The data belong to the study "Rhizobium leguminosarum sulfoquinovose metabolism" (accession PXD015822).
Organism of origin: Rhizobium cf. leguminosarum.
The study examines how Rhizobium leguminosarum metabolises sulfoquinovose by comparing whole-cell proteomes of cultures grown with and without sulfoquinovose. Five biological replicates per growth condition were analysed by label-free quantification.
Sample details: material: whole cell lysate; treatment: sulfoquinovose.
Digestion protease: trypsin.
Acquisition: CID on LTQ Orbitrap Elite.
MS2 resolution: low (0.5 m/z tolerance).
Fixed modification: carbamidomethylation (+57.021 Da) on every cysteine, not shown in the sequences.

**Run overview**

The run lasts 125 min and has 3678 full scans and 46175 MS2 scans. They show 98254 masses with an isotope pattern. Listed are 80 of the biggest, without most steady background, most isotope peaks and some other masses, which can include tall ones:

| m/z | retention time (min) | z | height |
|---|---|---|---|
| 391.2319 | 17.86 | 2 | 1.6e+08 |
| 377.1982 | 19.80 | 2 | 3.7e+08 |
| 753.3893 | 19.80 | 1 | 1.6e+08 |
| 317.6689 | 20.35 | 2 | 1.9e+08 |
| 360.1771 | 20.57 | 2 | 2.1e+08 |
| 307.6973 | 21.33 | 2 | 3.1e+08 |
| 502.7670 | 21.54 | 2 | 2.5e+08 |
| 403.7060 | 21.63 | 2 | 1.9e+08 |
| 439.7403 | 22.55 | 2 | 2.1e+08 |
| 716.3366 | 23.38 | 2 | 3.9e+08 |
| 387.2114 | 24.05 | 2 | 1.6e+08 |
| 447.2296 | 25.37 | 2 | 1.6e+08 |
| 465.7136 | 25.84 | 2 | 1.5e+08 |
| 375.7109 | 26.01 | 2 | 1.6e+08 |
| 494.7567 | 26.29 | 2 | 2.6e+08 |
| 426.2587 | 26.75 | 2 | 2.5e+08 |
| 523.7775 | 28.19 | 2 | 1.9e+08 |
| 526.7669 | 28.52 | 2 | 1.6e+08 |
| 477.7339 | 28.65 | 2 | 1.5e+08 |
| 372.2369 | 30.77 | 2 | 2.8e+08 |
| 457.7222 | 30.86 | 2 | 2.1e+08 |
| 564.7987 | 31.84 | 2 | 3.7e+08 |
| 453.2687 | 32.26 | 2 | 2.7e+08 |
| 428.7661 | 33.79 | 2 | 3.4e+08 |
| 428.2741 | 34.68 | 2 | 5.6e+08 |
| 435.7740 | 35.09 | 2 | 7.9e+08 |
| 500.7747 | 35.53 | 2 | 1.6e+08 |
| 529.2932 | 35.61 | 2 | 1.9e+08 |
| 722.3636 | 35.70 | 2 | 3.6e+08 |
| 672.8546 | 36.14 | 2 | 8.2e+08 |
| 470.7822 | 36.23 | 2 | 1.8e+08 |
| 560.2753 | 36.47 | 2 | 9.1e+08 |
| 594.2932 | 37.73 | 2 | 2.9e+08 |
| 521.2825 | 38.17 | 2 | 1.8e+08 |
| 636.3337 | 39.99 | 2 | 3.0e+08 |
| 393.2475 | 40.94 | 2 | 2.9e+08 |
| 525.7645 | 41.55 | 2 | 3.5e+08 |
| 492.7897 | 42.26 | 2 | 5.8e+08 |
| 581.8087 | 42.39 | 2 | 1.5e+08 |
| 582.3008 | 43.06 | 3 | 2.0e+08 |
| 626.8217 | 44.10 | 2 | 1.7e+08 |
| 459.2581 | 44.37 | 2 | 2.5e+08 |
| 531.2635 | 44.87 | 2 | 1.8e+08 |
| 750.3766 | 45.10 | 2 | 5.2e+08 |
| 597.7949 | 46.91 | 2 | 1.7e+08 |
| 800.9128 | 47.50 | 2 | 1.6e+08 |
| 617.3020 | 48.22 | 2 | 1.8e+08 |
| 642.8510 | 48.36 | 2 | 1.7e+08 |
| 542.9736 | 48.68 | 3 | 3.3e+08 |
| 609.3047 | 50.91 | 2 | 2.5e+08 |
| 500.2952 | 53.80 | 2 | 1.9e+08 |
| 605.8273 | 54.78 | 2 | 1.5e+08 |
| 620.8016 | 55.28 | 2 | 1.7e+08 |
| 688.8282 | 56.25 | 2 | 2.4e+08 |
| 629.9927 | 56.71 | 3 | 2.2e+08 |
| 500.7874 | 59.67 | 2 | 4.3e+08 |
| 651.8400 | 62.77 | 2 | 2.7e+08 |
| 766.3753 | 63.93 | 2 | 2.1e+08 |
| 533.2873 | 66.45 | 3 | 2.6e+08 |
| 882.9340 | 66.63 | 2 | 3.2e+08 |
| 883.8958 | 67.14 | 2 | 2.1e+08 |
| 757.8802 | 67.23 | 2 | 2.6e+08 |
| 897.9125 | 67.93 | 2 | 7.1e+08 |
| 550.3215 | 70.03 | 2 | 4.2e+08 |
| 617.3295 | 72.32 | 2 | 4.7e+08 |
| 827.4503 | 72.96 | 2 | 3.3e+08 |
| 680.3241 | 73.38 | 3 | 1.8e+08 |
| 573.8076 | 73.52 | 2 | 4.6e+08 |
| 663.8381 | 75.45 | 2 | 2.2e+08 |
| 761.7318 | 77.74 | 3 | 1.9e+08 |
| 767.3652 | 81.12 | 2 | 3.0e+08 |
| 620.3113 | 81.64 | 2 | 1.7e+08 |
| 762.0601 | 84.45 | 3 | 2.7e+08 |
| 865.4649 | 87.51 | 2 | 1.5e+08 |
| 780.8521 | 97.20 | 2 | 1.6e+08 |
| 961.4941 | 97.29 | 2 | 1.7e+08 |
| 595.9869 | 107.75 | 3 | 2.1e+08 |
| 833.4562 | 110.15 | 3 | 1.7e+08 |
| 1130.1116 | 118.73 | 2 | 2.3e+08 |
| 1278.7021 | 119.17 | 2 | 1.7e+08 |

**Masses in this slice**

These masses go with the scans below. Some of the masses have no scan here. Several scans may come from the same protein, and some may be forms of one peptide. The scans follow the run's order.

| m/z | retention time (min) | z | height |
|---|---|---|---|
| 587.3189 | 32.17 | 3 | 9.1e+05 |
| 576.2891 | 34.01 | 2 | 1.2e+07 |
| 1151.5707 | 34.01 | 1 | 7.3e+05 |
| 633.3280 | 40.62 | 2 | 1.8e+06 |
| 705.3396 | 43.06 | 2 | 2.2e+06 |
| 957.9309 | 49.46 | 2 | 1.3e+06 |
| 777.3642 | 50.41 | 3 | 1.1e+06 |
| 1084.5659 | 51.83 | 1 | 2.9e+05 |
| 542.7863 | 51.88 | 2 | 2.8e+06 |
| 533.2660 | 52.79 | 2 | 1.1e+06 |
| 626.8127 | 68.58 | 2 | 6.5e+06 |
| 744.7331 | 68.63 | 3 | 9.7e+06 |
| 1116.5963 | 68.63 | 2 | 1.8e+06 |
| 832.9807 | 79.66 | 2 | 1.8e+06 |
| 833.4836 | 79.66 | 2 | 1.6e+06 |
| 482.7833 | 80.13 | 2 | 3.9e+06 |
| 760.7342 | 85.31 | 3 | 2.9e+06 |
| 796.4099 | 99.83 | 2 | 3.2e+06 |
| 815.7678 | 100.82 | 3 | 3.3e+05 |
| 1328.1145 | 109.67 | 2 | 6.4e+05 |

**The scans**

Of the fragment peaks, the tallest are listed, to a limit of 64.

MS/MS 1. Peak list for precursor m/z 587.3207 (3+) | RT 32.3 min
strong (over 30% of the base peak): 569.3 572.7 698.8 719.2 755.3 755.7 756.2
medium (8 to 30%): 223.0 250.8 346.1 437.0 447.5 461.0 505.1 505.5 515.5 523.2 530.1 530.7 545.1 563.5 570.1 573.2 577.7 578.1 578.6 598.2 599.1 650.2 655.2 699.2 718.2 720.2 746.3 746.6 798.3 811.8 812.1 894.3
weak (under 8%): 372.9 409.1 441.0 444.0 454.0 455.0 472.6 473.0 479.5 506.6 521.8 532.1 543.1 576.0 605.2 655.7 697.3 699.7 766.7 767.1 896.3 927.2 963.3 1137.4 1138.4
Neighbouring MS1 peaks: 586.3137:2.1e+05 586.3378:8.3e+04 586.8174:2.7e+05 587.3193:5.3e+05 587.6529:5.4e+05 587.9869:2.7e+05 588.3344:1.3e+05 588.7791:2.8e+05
Sequence: HIISATPIETVHGGATR
Conf.: 99%
Protein: Bifunctional enzyme IspD/IspF (ispDF, A0A154I8D2, Rhizobium leguminosarum)
Peak labels: 223.0 = a2 | 250.8 = b2 | 346.1 = b3-H2O | 444.0 = y5-NH3 | 455.0 = y9-H2O(2+) | 461.0 = y5 | 472.6 = b9-H2O(2+) | 532.1 = b10(2+) | 569.3 = y11(2+) | 572.7 = b11-H2O(2+) | 598.2 = y6 | 599.1 = y6+i | 605.2 = b6-H2O | 650.2 = b12(2+) | 655.2 = y13(2+) | 697.3 = y7 | 698.8 = y14(2+) | 746.3 = y15-H2O(2+) | 755.3 = y15(2+) | 798.3 = y8 | 811.8 = y16(2+) | 927.2 = y9 | 1137.4 = y11

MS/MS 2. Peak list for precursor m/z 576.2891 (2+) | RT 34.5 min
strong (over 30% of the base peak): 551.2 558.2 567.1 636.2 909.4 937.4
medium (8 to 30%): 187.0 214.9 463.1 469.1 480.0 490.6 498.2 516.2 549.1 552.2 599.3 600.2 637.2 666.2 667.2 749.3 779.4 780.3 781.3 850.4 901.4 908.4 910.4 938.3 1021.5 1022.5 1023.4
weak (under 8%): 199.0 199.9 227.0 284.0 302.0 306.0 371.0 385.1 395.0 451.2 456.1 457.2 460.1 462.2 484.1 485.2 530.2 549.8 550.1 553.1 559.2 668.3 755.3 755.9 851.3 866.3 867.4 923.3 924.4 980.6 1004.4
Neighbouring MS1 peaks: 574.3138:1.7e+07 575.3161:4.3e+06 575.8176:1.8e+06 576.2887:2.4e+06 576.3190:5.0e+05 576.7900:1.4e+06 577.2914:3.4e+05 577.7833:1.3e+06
Sequence: TLSTISNEMR
Conf.: 99%
Protein: Acetyltransferase component of pyruvate dehydrogenase complex (HLI17_11550, A0A7Y2R3Z9, Rhizobium laguerreae)
Peak labels: 187.0 = a2 | 284.0 = b3-H2O | 302.0 = b3 | 306.0 = y2 | 385.1 = b4-H2O | 469.1 = y8(2+) | 498.2 = b5-H2O | 516.2 = b5 | 549.1 = y4 | 567.1 = precursor-H2O(2+) | 636.2 = y5 | 637.2 = y5+i | 749.3 = y6 | 850.4 = y7 | 851.3 = y7+i | 937.4 = y8 | 938.3 = y8+i

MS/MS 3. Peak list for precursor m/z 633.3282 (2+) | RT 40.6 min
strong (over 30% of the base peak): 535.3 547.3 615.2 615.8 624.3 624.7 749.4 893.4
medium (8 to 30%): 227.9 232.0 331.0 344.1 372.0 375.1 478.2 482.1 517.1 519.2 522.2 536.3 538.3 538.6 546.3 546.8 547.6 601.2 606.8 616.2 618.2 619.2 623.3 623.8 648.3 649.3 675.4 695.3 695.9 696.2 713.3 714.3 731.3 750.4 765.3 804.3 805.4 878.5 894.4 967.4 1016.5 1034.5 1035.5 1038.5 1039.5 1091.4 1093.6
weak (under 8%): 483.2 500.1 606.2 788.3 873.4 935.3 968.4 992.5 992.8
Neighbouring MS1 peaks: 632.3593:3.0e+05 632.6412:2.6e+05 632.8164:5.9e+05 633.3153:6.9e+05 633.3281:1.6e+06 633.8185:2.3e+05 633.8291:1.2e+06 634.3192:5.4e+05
Sequence: ATTNETIGFVGR
Conf.: 99%
Protein: Bifunctional enzyme IspD/IspF (ispDF, A0A154I8D2, Rhizobium leguminosarum)
Peak labels: 232.0 = y2 | 331.0 = y3 | 478.2 = y4 | 500.1 = b5-NH3 | 517.1 = b5 | 535.3 = y5 | 536.3 = y5+i | 547.3 = y10(2+) | 601.2 = b6-NH3 | 618.2 = b6 | 624.3 = precursor-H2O(2+) | 648.3 = y6 | 649.3 = y6+i | 713.3 = b7-H2O | 731.3 = b7 | 749.4 = y7 | 750.4 = y7+i | 788.3 = b8 | 878.5 = y8 | 935.3 = b9 | 992.5 = y9 | 1016.5 = b10-H2O | 1034.5 = b10 | 1035.5 = b10+i | 1091.4 = b11 | 1093.6 = y10

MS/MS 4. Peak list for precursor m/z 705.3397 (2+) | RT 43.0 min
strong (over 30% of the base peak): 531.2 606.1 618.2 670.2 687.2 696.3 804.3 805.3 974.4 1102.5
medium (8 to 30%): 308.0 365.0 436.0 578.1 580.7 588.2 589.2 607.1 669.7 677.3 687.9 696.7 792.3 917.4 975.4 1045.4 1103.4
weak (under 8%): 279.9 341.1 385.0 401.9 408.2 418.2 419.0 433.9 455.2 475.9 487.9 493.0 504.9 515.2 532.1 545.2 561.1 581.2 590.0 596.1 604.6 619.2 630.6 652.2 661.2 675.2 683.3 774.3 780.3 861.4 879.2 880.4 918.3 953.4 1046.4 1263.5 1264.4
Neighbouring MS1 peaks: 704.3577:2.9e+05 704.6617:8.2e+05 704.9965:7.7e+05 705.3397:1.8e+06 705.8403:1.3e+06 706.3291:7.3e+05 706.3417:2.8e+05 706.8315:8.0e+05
Sequence: CFGAGIVSSPSEAK
Conf.: 99%
Protein: Phenylalanine-4-hydroxylase (phhA, A0A2K9Z160, Rhizobium leguminosarum)
Peak labels: 308.0 = b2 | 365.0 = b3 | 408.2 = a4 | 418.2 = b4-H2O | 436.0 = b4 | 493.0 = b5 | 531.2 = y5 | 532.1 = y5+i | 578.1 = a6 | 588.2 = b6-H2O | 589.2 = b6-H2O+i | 606.1 = b6 | 607.1 = b6+i | 618.2 = y6 | 619.2 = y6+i | 677.3 = a7 | 687.2 = b7-H2O | 696.3 = precursor-H2O(2+) | 774.3 = b8-H2O | 792.3 = b8 | 804.3 = y8 | 805.3 = y8+i | 861.4 = b9-H2O | 879.2 = b9 | 880.4 = b9+i | 917.4 = y9 | 918.3 = y9+i | 974.4 = y10 | 975.4 = y10+i | 1045.4 = y11 or b11-H2O | 1102.5 = y12 | 1103.4 = y12+i | 1263.5 = b13 | 1264.4 = b13+i

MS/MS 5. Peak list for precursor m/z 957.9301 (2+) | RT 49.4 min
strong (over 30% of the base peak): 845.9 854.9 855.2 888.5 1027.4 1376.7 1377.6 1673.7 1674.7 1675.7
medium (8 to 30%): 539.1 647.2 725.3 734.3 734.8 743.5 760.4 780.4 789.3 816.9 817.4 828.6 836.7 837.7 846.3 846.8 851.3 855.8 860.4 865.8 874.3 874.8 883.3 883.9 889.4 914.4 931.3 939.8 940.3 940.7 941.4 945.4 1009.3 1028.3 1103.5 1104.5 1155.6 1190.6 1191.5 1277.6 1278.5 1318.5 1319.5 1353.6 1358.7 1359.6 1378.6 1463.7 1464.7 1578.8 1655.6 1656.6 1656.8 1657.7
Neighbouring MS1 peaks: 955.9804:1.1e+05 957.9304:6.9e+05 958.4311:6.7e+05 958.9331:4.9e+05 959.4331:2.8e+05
Sequence: LKPEEYQGGTSSVSNMGM
Conf.: 99%
Protein: Acetyltransferase component of pyruvate dehydrogenase complex (HLI17_11550, A0A7Y2R3Z9, Rhizobium laguerreae)
Peak labels: 539.1 = y5 | 725.3 = y7 | 743.5 = b6-NH3 | 760.4 = b6 | 855.2 = b16(2+) | 860.4 = a7 | 888.5 = b7 | 889.4 = b7+i | 945.4 = b8 | 1027.4 = y11 | 1028.3 = y11+i | 1103.5 = b10 | 1104.5 = b10+i | 1155.6 = y12 | 1190.6 = b11 | 1191.5 = b11+i | 1277.6 = b12 | 1278.5 = b12+i | 1318.5 = y13 | 1319.5 = y13+i | 1358.7 = b13-H2O | 1376.7 = b13 | 1377.6 = b13+i | 1463.7 = b14 | 1464.7 = b14+i | 1673.7 = y16 | 1674.7 = y16+i

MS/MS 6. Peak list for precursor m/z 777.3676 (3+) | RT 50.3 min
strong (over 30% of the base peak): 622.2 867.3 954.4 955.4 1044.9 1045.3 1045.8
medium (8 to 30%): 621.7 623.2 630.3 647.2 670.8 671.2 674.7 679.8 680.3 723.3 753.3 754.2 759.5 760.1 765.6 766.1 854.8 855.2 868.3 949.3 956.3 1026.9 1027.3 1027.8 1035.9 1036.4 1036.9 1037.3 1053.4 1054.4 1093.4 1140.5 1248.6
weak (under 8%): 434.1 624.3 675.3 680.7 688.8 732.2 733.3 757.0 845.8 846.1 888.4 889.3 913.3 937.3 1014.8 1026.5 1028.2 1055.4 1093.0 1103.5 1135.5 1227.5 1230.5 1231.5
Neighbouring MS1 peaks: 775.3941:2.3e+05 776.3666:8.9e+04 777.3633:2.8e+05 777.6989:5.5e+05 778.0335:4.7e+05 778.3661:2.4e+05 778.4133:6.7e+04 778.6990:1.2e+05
Relative to scan 5, the neutral mass is about 415.24 Da heavier. Recurring here: scan 5's b7, b10 and b16(2+). Shifted by that mass: that scan's y5 to 954.4 (y9 here), y7 to 1140.5 (y11 here).
Sequence: LKPEEYQGGTSSVSNMGMMGVK
Conf.: 99%
Protein: Acetyltransferase component of pyruvate dehydrogenase complex (HLI17_11550, A0A7Y2R3Z9, Rhizobium laguerreae)
Peak labels: 434.1 = y4 | 622.2 = y6 | 623.2 = y6+i | 630.3 = b12-H2O(2+) | 679.8 = b13-H2O(2+) | 688.8 = b13(2+) | 723.3 = b14-H2O(2+) | 753.3 = y7 | 754.2 = y7+i | 855.2 = b16(2+) | 867.3 = y8 | 868.3 = y8+i | 888.4 = b7 | 937.3 = y9-NH3 | 949.3 = b18(2+) | 954.4 = y9 | 955.4 = y9+i | 1035.9 = y20-H2O(2+) | 1045.3 = y20(2+) | 1053.4 = y10 | 1103.5 = b10 | 1140.5 = y11 | 1227.5 = y12

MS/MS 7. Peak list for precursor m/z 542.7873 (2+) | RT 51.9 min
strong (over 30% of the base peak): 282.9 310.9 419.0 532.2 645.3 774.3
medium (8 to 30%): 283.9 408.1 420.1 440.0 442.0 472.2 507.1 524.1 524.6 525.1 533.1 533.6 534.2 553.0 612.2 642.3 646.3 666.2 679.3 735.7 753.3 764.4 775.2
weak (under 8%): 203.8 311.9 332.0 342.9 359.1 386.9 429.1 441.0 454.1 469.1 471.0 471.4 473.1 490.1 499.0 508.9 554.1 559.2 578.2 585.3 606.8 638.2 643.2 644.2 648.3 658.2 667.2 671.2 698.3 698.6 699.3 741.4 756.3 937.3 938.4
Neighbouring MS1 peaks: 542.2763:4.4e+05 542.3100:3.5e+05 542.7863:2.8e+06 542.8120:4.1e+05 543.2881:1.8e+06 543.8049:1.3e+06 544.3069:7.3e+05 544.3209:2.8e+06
Sequence: FYELLSQGK
Conf.: 99%
Protein: Phenylalanine-4-hydroxylase (phhA, A0A2K9Z160, Rhizobium leguminosarum)
Peak labels: 282.9 = a2 | 310.9 = b2 | 332.0 = y3 | 419.0 = y4 | 420.1 = y4+i | 440.0 = b3 | 441.0 = b3+i | 469.1 = y8(2+) | 525.1 = a4 | 532.2 = y5 | 533.6 = precursor-H2O(2+) | 553.0 = b4 | 554.1 = b4+i | 638.2 = a5 | 645.3 = y6 | 646.3 = y6+i | 666.2 = b5 | 667.2 = b5+i | 753.3 = b6 | 756.3 = y7-H2O | 774.3 = y7 | 775.2 = y7+i | 937.3 = y8

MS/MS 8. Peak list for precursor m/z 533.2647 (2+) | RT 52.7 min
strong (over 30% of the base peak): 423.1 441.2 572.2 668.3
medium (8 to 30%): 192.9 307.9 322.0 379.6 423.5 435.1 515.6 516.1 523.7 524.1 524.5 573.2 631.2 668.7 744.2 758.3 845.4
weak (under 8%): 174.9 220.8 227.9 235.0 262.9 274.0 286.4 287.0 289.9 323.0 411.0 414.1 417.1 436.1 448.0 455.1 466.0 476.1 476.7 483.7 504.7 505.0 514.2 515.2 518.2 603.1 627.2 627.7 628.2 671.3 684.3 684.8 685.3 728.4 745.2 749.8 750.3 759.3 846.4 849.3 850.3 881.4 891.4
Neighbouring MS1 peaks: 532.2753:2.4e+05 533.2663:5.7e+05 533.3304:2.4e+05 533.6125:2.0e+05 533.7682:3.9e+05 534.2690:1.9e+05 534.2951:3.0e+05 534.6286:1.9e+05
Sequence: GYSWHLFR
Conf.: 95%
Protein: Phenylalanine-4-hydroxylase (phhA, A0A2K9Z160, Rhizobium leguminosarum)
Peak labels: 192.9 = a2 | 307.9 = b3 | 322.0 = y2 | 379.6 = y5(2+) | 417.1 = y3-H2O | 423.1 = y6(2+) | 435.1 = y3 | 436.1 = y3+i | 476.1 = b4-H2O | 504.7 = y7(2+) | 524.1 = precursor-H2O(2+) | 572.2 = y4 | 573.2 = y4+i | 603.1 = a5 | 631.2 = b5 | 744.2 = b6 | 745.2 = b6+i | 758.3 = y5 | 759.3 = y5+i | 845.4 = y6 | 846.4 = y6+i | 891.4 = b7

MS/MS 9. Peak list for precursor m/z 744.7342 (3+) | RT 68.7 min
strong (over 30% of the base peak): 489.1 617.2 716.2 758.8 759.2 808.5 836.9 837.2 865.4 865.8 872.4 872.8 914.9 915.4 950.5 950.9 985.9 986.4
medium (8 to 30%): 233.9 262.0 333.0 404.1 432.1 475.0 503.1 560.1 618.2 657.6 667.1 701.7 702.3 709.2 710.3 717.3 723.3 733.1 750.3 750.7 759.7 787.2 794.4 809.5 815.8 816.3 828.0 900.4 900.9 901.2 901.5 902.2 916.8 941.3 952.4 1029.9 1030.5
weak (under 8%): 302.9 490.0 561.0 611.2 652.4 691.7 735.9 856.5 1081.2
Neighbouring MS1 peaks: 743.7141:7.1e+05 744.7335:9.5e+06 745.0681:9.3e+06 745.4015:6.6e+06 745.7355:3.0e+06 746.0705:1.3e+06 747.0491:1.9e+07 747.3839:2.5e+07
Sequence: NFAAVVNPPHATILAVGAGEQR
Conf.: 99%
Protein: Acetyltransferase component of pyruvate dehydrogenase complex (HLI17_11550, A0A7Y2R3Z9, Rhizobium laguerreae)
Peak labels: 262.0 = b2 | 302.9 = y2 | 333.0 = b3 | 404.1 = b4 | 432.1 = y3 | 489.1 = y4 | 490.0 = y4+i | 503.1 = b5 | 560.1 = y5 | 561.0 = y5+i | 617.2 = y6 | 618.2 = y6+i | 667.1 = b13(2+) | 716.2 = y7 or b7 | 723.3 = b14(2+) | 758.8 = y15(2+) or b15(2+) | 787.2 = y8 | 808.5 = b16(2+) | 816.3 = y16(2+) | 828.0 = b17-H2O(2+) | 836.9 = b17(2+) | 856.5 = y17-H2O(2+) | 865.8 = y17(2+) | 872.4 = b18(2+) | 900.4 = y9 | 900.9 = b19(2+) | 914.9 = y18(2+) | 950.9 = y19(2+) | 986.4 = y20(2+) | 1029.9 = b21(2+) | 1030.5 = b10-NH3

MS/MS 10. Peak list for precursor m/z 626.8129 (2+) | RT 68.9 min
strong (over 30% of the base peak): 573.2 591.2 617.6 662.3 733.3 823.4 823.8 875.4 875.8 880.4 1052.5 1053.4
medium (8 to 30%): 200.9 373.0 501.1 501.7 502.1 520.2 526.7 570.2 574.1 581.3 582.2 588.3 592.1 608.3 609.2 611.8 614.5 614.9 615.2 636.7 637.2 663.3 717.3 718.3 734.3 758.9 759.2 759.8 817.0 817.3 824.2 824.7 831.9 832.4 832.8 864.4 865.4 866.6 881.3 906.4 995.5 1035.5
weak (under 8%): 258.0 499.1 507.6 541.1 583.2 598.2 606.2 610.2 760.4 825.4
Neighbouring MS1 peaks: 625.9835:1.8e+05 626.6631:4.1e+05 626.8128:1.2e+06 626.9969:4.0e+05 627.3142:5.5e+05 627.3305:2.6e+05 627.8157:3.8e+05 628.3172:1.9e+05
Sequence: SLGDFAPAFEAK
Conf.: 99%
Protein: Phenylalanine-4-hydroxylase (phhA, A0A2K9Z160, Rhizobium leguminosarum)
Peak labels: 258.0 = b3 | 373.0 = b4 | 520.2 = b5 | 526.7 = y10(2+) | 573.2 = b6-H2O | 574.1 = b6-H2O+i | 591.2 = b6 | 592.1 = b6+i | 617.6 = precursor-H2O(2+) | 662.3 = y6 | 663.3 = y6+i | 733.3 = y7 | 734.3 = y7+i | 759.2 = b8 | 880.4 = y8 | 881.3 = y8+i | 906.4 = b9 | 995.5 = y9 | 1035.5 = b10 | 1052.5 = y10 | 1053.4 = y10+i

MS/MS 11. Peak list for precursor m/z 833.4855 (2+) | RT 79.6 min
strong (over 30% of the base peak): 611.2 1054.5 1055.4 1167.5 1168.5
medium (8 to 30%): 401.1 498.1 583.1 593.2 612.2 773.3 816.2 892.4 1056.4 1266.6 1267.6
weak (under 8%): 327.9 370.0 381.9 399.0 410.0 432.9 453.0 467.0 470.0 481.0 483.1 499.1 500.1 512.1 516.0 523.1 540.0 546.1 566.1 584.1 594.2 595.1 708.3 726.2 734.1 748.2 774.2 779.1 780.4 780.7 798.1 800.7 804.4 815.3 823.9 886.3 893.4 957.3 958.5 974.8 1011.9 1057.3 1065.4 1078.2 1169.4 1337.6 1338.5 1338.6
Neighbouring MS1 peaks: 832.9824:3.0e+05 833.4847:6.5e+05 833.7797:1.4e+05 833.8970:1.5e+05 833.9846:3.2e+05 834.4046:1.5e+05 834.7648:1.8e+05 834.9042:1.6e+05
Sequence: AGAQAVLPAIPVTDTLK with an M+1 precursor
Conf.: 90%
Protein: Bifunctional enzyme IspD/IspF (ispDF, A0A154I8D2, Rhizobium leguminosarum)
Peak labels: 327.9 = b4 | 381.9 = b5-NH3 | 399.0 = b5 | 481.0 = b6-NH3 | 498.1 = b6 | 583.1 = a7 | 593.2 = b7-H2O | 611.2 = b7 | 612.2 = b7+i | 708.3 = b8 | 773.3 = y7 | 774.2 = y7+i | 823.9 = precursor-H2O(2+) | 886.3 = y8 | 892.4 = b10 | 893.4 = b10+i | 1054.5 = y10 | 1055.4 = y10+i | 1167.5 = y11 | 1168.5 = y11+i | 1266.6 = y12 | 1267.6 = y12+i

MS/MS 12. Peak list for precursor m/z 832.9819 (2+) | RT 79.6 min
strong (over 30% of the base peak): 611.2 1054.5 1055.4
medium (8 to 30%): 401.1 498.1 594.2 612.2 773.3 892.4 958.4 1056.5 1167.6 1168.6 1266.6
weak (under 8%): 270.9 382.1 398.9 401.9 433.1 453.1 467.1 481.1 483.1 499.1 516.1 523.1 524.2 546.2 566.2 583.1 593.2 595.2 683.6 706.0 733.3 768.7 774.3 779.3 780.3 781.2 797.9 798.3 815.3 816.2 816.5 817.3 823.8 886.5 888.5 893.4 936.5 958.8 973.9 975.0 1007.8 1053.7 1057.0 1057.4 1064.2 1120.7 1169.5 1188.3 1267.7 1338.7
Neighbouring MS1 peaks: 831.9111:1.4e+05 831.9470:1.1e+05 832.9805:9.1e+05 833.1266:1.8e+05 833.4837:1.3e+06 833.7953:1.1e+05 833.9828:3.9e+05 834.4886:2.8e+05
Sequence: AGAQAVLPAIPVTDTLK
Conf.: 99%
Protein: Bifunctional enzyme IspD/IspF (ispDF, A0A154I8D2, Rhizobium leguminosarum)
Peak labels: 382.1 = b5-NH3 | 398.9 = b5 | 481.1 = b6-NH3 | 498.1 = b6 | 499.1 = b6+i | 583.1 = a7 | 593.2 = b7-H2O | 594.2 = b7-NH3 | 595.2 = b7-NH3+i | 611.2 = b7 | 612.2 = b7+i | 733.3 = y14(2+) | 773.3 = y7 | 774.3 = y7+i | 779.3 = b9 | 823.8 = precursor-H2O(2+) | 886.5 = y8 | 892.4 = b10 | 893.4 = b10+i | 1054.5 = y10 | 1055.4 = y10+i | 1167.6 = y11 | 1168.6 = y11+i | 1266.6 = y12 | 1267.7 = y12+i

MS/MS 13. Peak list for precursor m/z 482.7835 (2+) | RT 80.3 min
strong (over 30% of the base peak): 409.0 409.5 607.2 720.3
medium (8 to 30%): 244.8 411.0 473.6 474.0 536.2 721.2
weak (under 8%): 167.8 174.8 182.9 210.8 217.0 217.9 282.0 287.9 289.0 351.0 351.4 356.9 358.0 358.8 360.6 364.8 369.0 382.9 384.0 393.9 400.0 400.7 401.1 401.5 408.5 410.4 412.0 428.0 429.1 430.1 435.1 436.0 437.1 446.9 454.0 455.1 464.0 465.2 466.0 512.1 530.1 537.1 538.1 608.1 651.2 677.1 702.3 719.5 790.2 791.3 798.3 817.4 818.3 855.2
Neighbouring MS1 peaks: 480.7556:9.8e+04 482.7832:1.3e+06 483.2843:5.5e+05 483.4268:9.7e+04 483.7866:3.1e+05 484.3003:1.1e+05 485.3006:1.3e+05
Sequence: FPLATFLR
Conf.: 99%
Protein: Phenylalanine-4-hydroxylase (phhA, A0A2K9Z160, Rhizobium leguminosarum)
Peak labels: 217.0 = a2 | 244.8 = b2 | 358.0 = b3 | 360.6 = y6(2+) | 401.1 = a4 | 409.0 = y7(2+) | 411.0 = b4-H2O | 412.0 = b4-H2O+i | 429.1 = b4 | 430.1 = b4+i | 435.1 = y3 | 436.0 = y3+i | 473.6 = precursor-H2O(2+) | 512.1 = b5-H2O | 530.1 = b5 | 536.2 = y4 | 537.1 = y4+i | 607.2 = y5 | 608.1 = y5+i | 702.3 = y6-H2O | 720.3 = y6 | 721.2 = y6+i | 817.4 = y7 | 818.3 = y7+i

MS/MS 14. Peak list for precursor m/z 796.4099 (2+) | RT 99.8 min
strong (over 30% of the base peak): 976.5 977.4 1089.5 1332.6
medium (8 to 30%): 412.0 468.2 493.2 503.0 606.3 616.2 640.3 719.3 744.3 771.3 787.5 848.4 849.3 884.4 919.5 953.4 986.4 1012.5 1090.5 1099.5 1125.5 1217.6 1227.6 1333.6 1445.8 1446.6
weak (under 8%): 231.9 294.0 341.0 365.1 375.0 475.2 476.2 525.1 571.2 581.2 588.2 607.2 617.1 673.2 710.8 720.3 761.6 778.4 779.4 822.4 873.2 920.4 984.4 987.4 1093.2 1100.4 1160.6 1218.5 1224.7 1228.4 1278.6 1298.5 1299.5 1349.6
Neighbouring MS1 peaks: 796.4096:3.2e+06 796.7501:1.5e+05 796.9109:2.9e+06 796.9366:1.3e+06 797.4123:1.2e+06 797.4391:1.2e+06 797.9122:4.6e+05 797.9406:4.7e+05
Sequence: CVDGALGAELLQAFK
Conf.: 99%
Protein: Acetyltransferase component of pyruvate dehydrogenase complex (HLI17_11550, A0A7Y2R3Z9, Rhizobium laguerreae)
Peak labels: 231.9 = a2 | 294.0 = y2 | 365.1 = y3 | 375.0 = b3 | 493.2 = y4 | 503.0 = b5 | 606.3 = y5 | 607.2 = y5+i | 616.2 = b6 | 617.1 = b6+i | 673.2 = b7 | 719.3 = y6 | 720.3 = y6+i | 744.3 = b8 | 787.5 = precursor-H2O(2+) | 848.4 = y7 | 849.3 = y7+i | 873.2 = b9 | 919.5 = y8 | 920.4 = y8+i | 976.5 = y9 | 977.4 = y9+i | 986.4 = b10 | 987.4 = b10+i | 1089.5 = y10 | 1090.5 = y10+i | 1099.5 = b11 | 1100.4 = b11+i | 1160.6 = y11 | 1217.6 = y12 | 1218.5 = y12+i | 1227.6 = b12 | 1228.4 = b12+i | 1298.5 = b13 | 1332.6 = y13 | 1333.6 = y13+i

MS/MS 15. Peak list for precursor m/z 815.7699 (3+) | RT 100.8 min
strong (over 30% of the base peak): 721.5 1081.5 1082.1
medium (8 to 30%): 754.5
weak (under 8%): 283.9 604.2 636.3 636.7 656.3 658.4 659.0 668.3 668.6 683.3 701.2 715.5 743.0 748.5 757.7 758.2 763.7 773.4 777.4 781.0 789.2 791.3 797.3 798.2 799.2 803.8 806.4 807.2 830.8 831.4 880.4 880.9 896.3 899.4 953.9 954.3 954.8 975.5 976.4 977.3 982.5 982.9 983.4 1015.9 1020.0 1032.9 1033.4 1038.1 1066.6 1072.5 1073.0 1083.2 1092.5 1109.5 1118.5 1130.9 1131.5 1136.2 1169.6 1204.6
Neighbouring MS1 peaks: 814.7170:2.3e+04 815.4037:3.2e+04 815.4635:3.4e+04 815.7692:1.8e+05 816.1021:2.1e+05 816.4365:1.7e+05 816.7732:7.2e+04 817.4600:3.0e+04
Sequence: unassigned

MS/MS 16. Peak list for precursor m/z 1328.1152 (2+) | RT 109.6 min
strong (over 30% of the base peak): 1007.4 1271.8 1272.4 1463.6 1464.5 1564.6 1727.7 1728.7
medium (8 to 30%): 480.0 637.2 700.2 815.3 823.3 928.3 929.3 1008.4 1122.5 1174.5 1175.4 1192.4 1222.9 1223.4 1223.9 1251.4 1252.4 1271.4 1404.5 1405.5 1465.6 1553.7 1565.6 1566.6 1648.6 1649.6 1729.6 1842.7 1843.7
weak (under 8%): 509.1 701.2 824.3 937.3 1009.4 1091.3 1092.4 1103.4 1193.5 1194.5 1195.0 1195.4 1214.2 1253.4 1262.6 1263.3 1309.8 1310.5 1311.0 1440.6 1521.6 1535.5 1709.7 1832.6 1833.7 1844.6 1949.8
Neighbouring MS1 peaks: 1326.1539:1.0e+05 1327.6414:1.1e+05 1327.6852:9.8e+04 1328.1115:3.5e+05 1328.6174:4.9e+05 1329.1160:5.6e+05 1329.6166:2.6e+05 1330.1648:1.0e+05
Sequence: LPGPDGLYDYTPDEDAIWGELYR
Conf.: 99%
Protein: Phenylalanine-4-hydroxylase (phhA, A0A2K9Z160, Rhizobium leguminosarum)
Peak labels: 480.0 = b5 | 509.1 = a6 | 637.2 = y5 | 823.3 = y6 | 824.3 = y6+i | 928.3 = b9 | 929.3 = b9+i | 1007.4 = y8 | 1008.4 = y8+i | 1091.3 = b10 | 1122.5 = y9 | 1174.5 = b11-H2O | 1192.4 = b11 | 1193.5 = b11+i | 1195.0 = y20(2+) | 1223.4 = y21(2+) | 1251.4 = y10 | 1252.4 = y10+i | 1262.6 = y22-H2O(2+) | 1271.8 = y22(2+) | 1404.5 = b13 | 1405.5 = b13+i | 1463.6 = y12 | 1464.5 = y12+i | 1564.6 = y13 | 1565.6 = y13+i | 1648.6 = b15 | 1649.6 = b15+i | 1709.7 = y14-H2O | 1727.7 = y14 | 1728.7 = y14+i | 1832.6 = b17 | 1833.7 = b17+i | 1842.7 = y15 | 1843.7 = y15+i

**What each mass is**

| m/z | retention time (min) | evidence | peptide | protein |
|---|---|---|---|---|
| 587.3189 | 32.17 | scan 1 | HIISATPIETVHGGATR | ispDF |
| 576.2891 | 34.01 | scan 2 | TLSTISNEMR | Acetyltransferase component of pyruvate dehydrogenase complex (A0A7Y2R3Z9) |
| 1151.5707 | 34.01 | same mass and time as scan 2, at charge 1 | TLSTISNEMR | Acetyltransferase component of pyruvate dehydrogenase complex (A0A7Y2R3Z9) |
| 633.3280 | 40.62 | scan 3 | ATTNETIGFVGR | ispDF |
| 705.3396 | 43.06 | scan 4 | CFGAGIVSSPSEAK | phhA |
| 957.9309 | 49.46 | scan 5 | LKPEEYQGGTSSVSNMGM | Acetyltransferase component of pyruvate dehydrogenase complex (A0A7Y2R3Z9) |
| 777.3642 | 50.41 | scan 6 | LKPEEYQGGTSSVSNMGMMGVK | Acetyltransferase component of pyruvate dehydrogenase complex (A0A7Y2R3Z9) |
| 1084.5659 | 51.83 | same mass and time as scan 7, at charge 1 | FYELLSQGK | phhA |
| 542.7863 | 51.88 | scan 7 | FYELLSQGK | phhA |
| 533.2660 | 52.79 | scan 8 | GYSWHLFR | phhA |
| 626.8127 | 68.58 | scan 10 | SLGDFAPAFEAK | phhA |
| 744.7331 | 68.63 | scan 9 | NFAAVVNPPHATILAVGAGEQR | Acetyltransferase component of pyruvate dehydrogenase complex (A0A7Y2R3Z9) |
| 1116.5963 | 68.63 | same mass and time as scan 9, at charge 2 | NFAAVVNPPHATILAVGAGEQR | Acetyltransferase component of pyruvate dehydrogenase complex (A0A7Y2R3Z9) |
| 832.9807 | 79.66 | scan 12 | AGAQAVLPAIPVTDTLK | ispDF |
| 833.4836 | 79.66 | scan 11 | AGAQAVLPAIPVTDTLK with an M+1 precursor | ispDF |
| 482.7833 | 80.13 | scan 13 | FPLATFLR | phhA |
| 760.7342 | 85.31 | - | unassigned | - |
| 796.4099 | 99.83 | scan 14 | CVDGALGAELLQAFK | Acetyltransferase component of pyruvate dehydrogenase complex (A0A7Y2R3Z9) |
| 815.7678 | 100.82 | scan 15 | unassigned | - |
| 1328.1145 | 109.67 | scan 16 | LPGPDGLYDYTPDEDAIWGELYR | phhA |

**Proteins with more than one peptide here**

- Scans 1, 3, 11 and 12: 3 peptides of Bifunctional enzyme IspD/IspF (ispDF, A0A154I8D2, Rhizobium leguminosarum). These scans cover residues 78-94, 137-153 and 376-387 of its 405 residues.
- Scans 2, 5, 6, 9 and 14: 5 peptides of Acetyltransferase component of pyruvate dehydrogenase complex (HLI17_11550, A0A7Y2R3Z9, Rhizobium laguerreae). These scans cover residues 337-346, 357-400 and 424-438 of its 449 residues.
- Scans 4, 7, 8, 10, 13 and 16: 6 peptides of Phenylalanine-4-hydroxylase (phhA, A0A2K9Z160, Rhizobium leguminosarum). These scans cover residues 11-33, 91-107, 153-160, 179-192 and 250-261 of its 263 residues.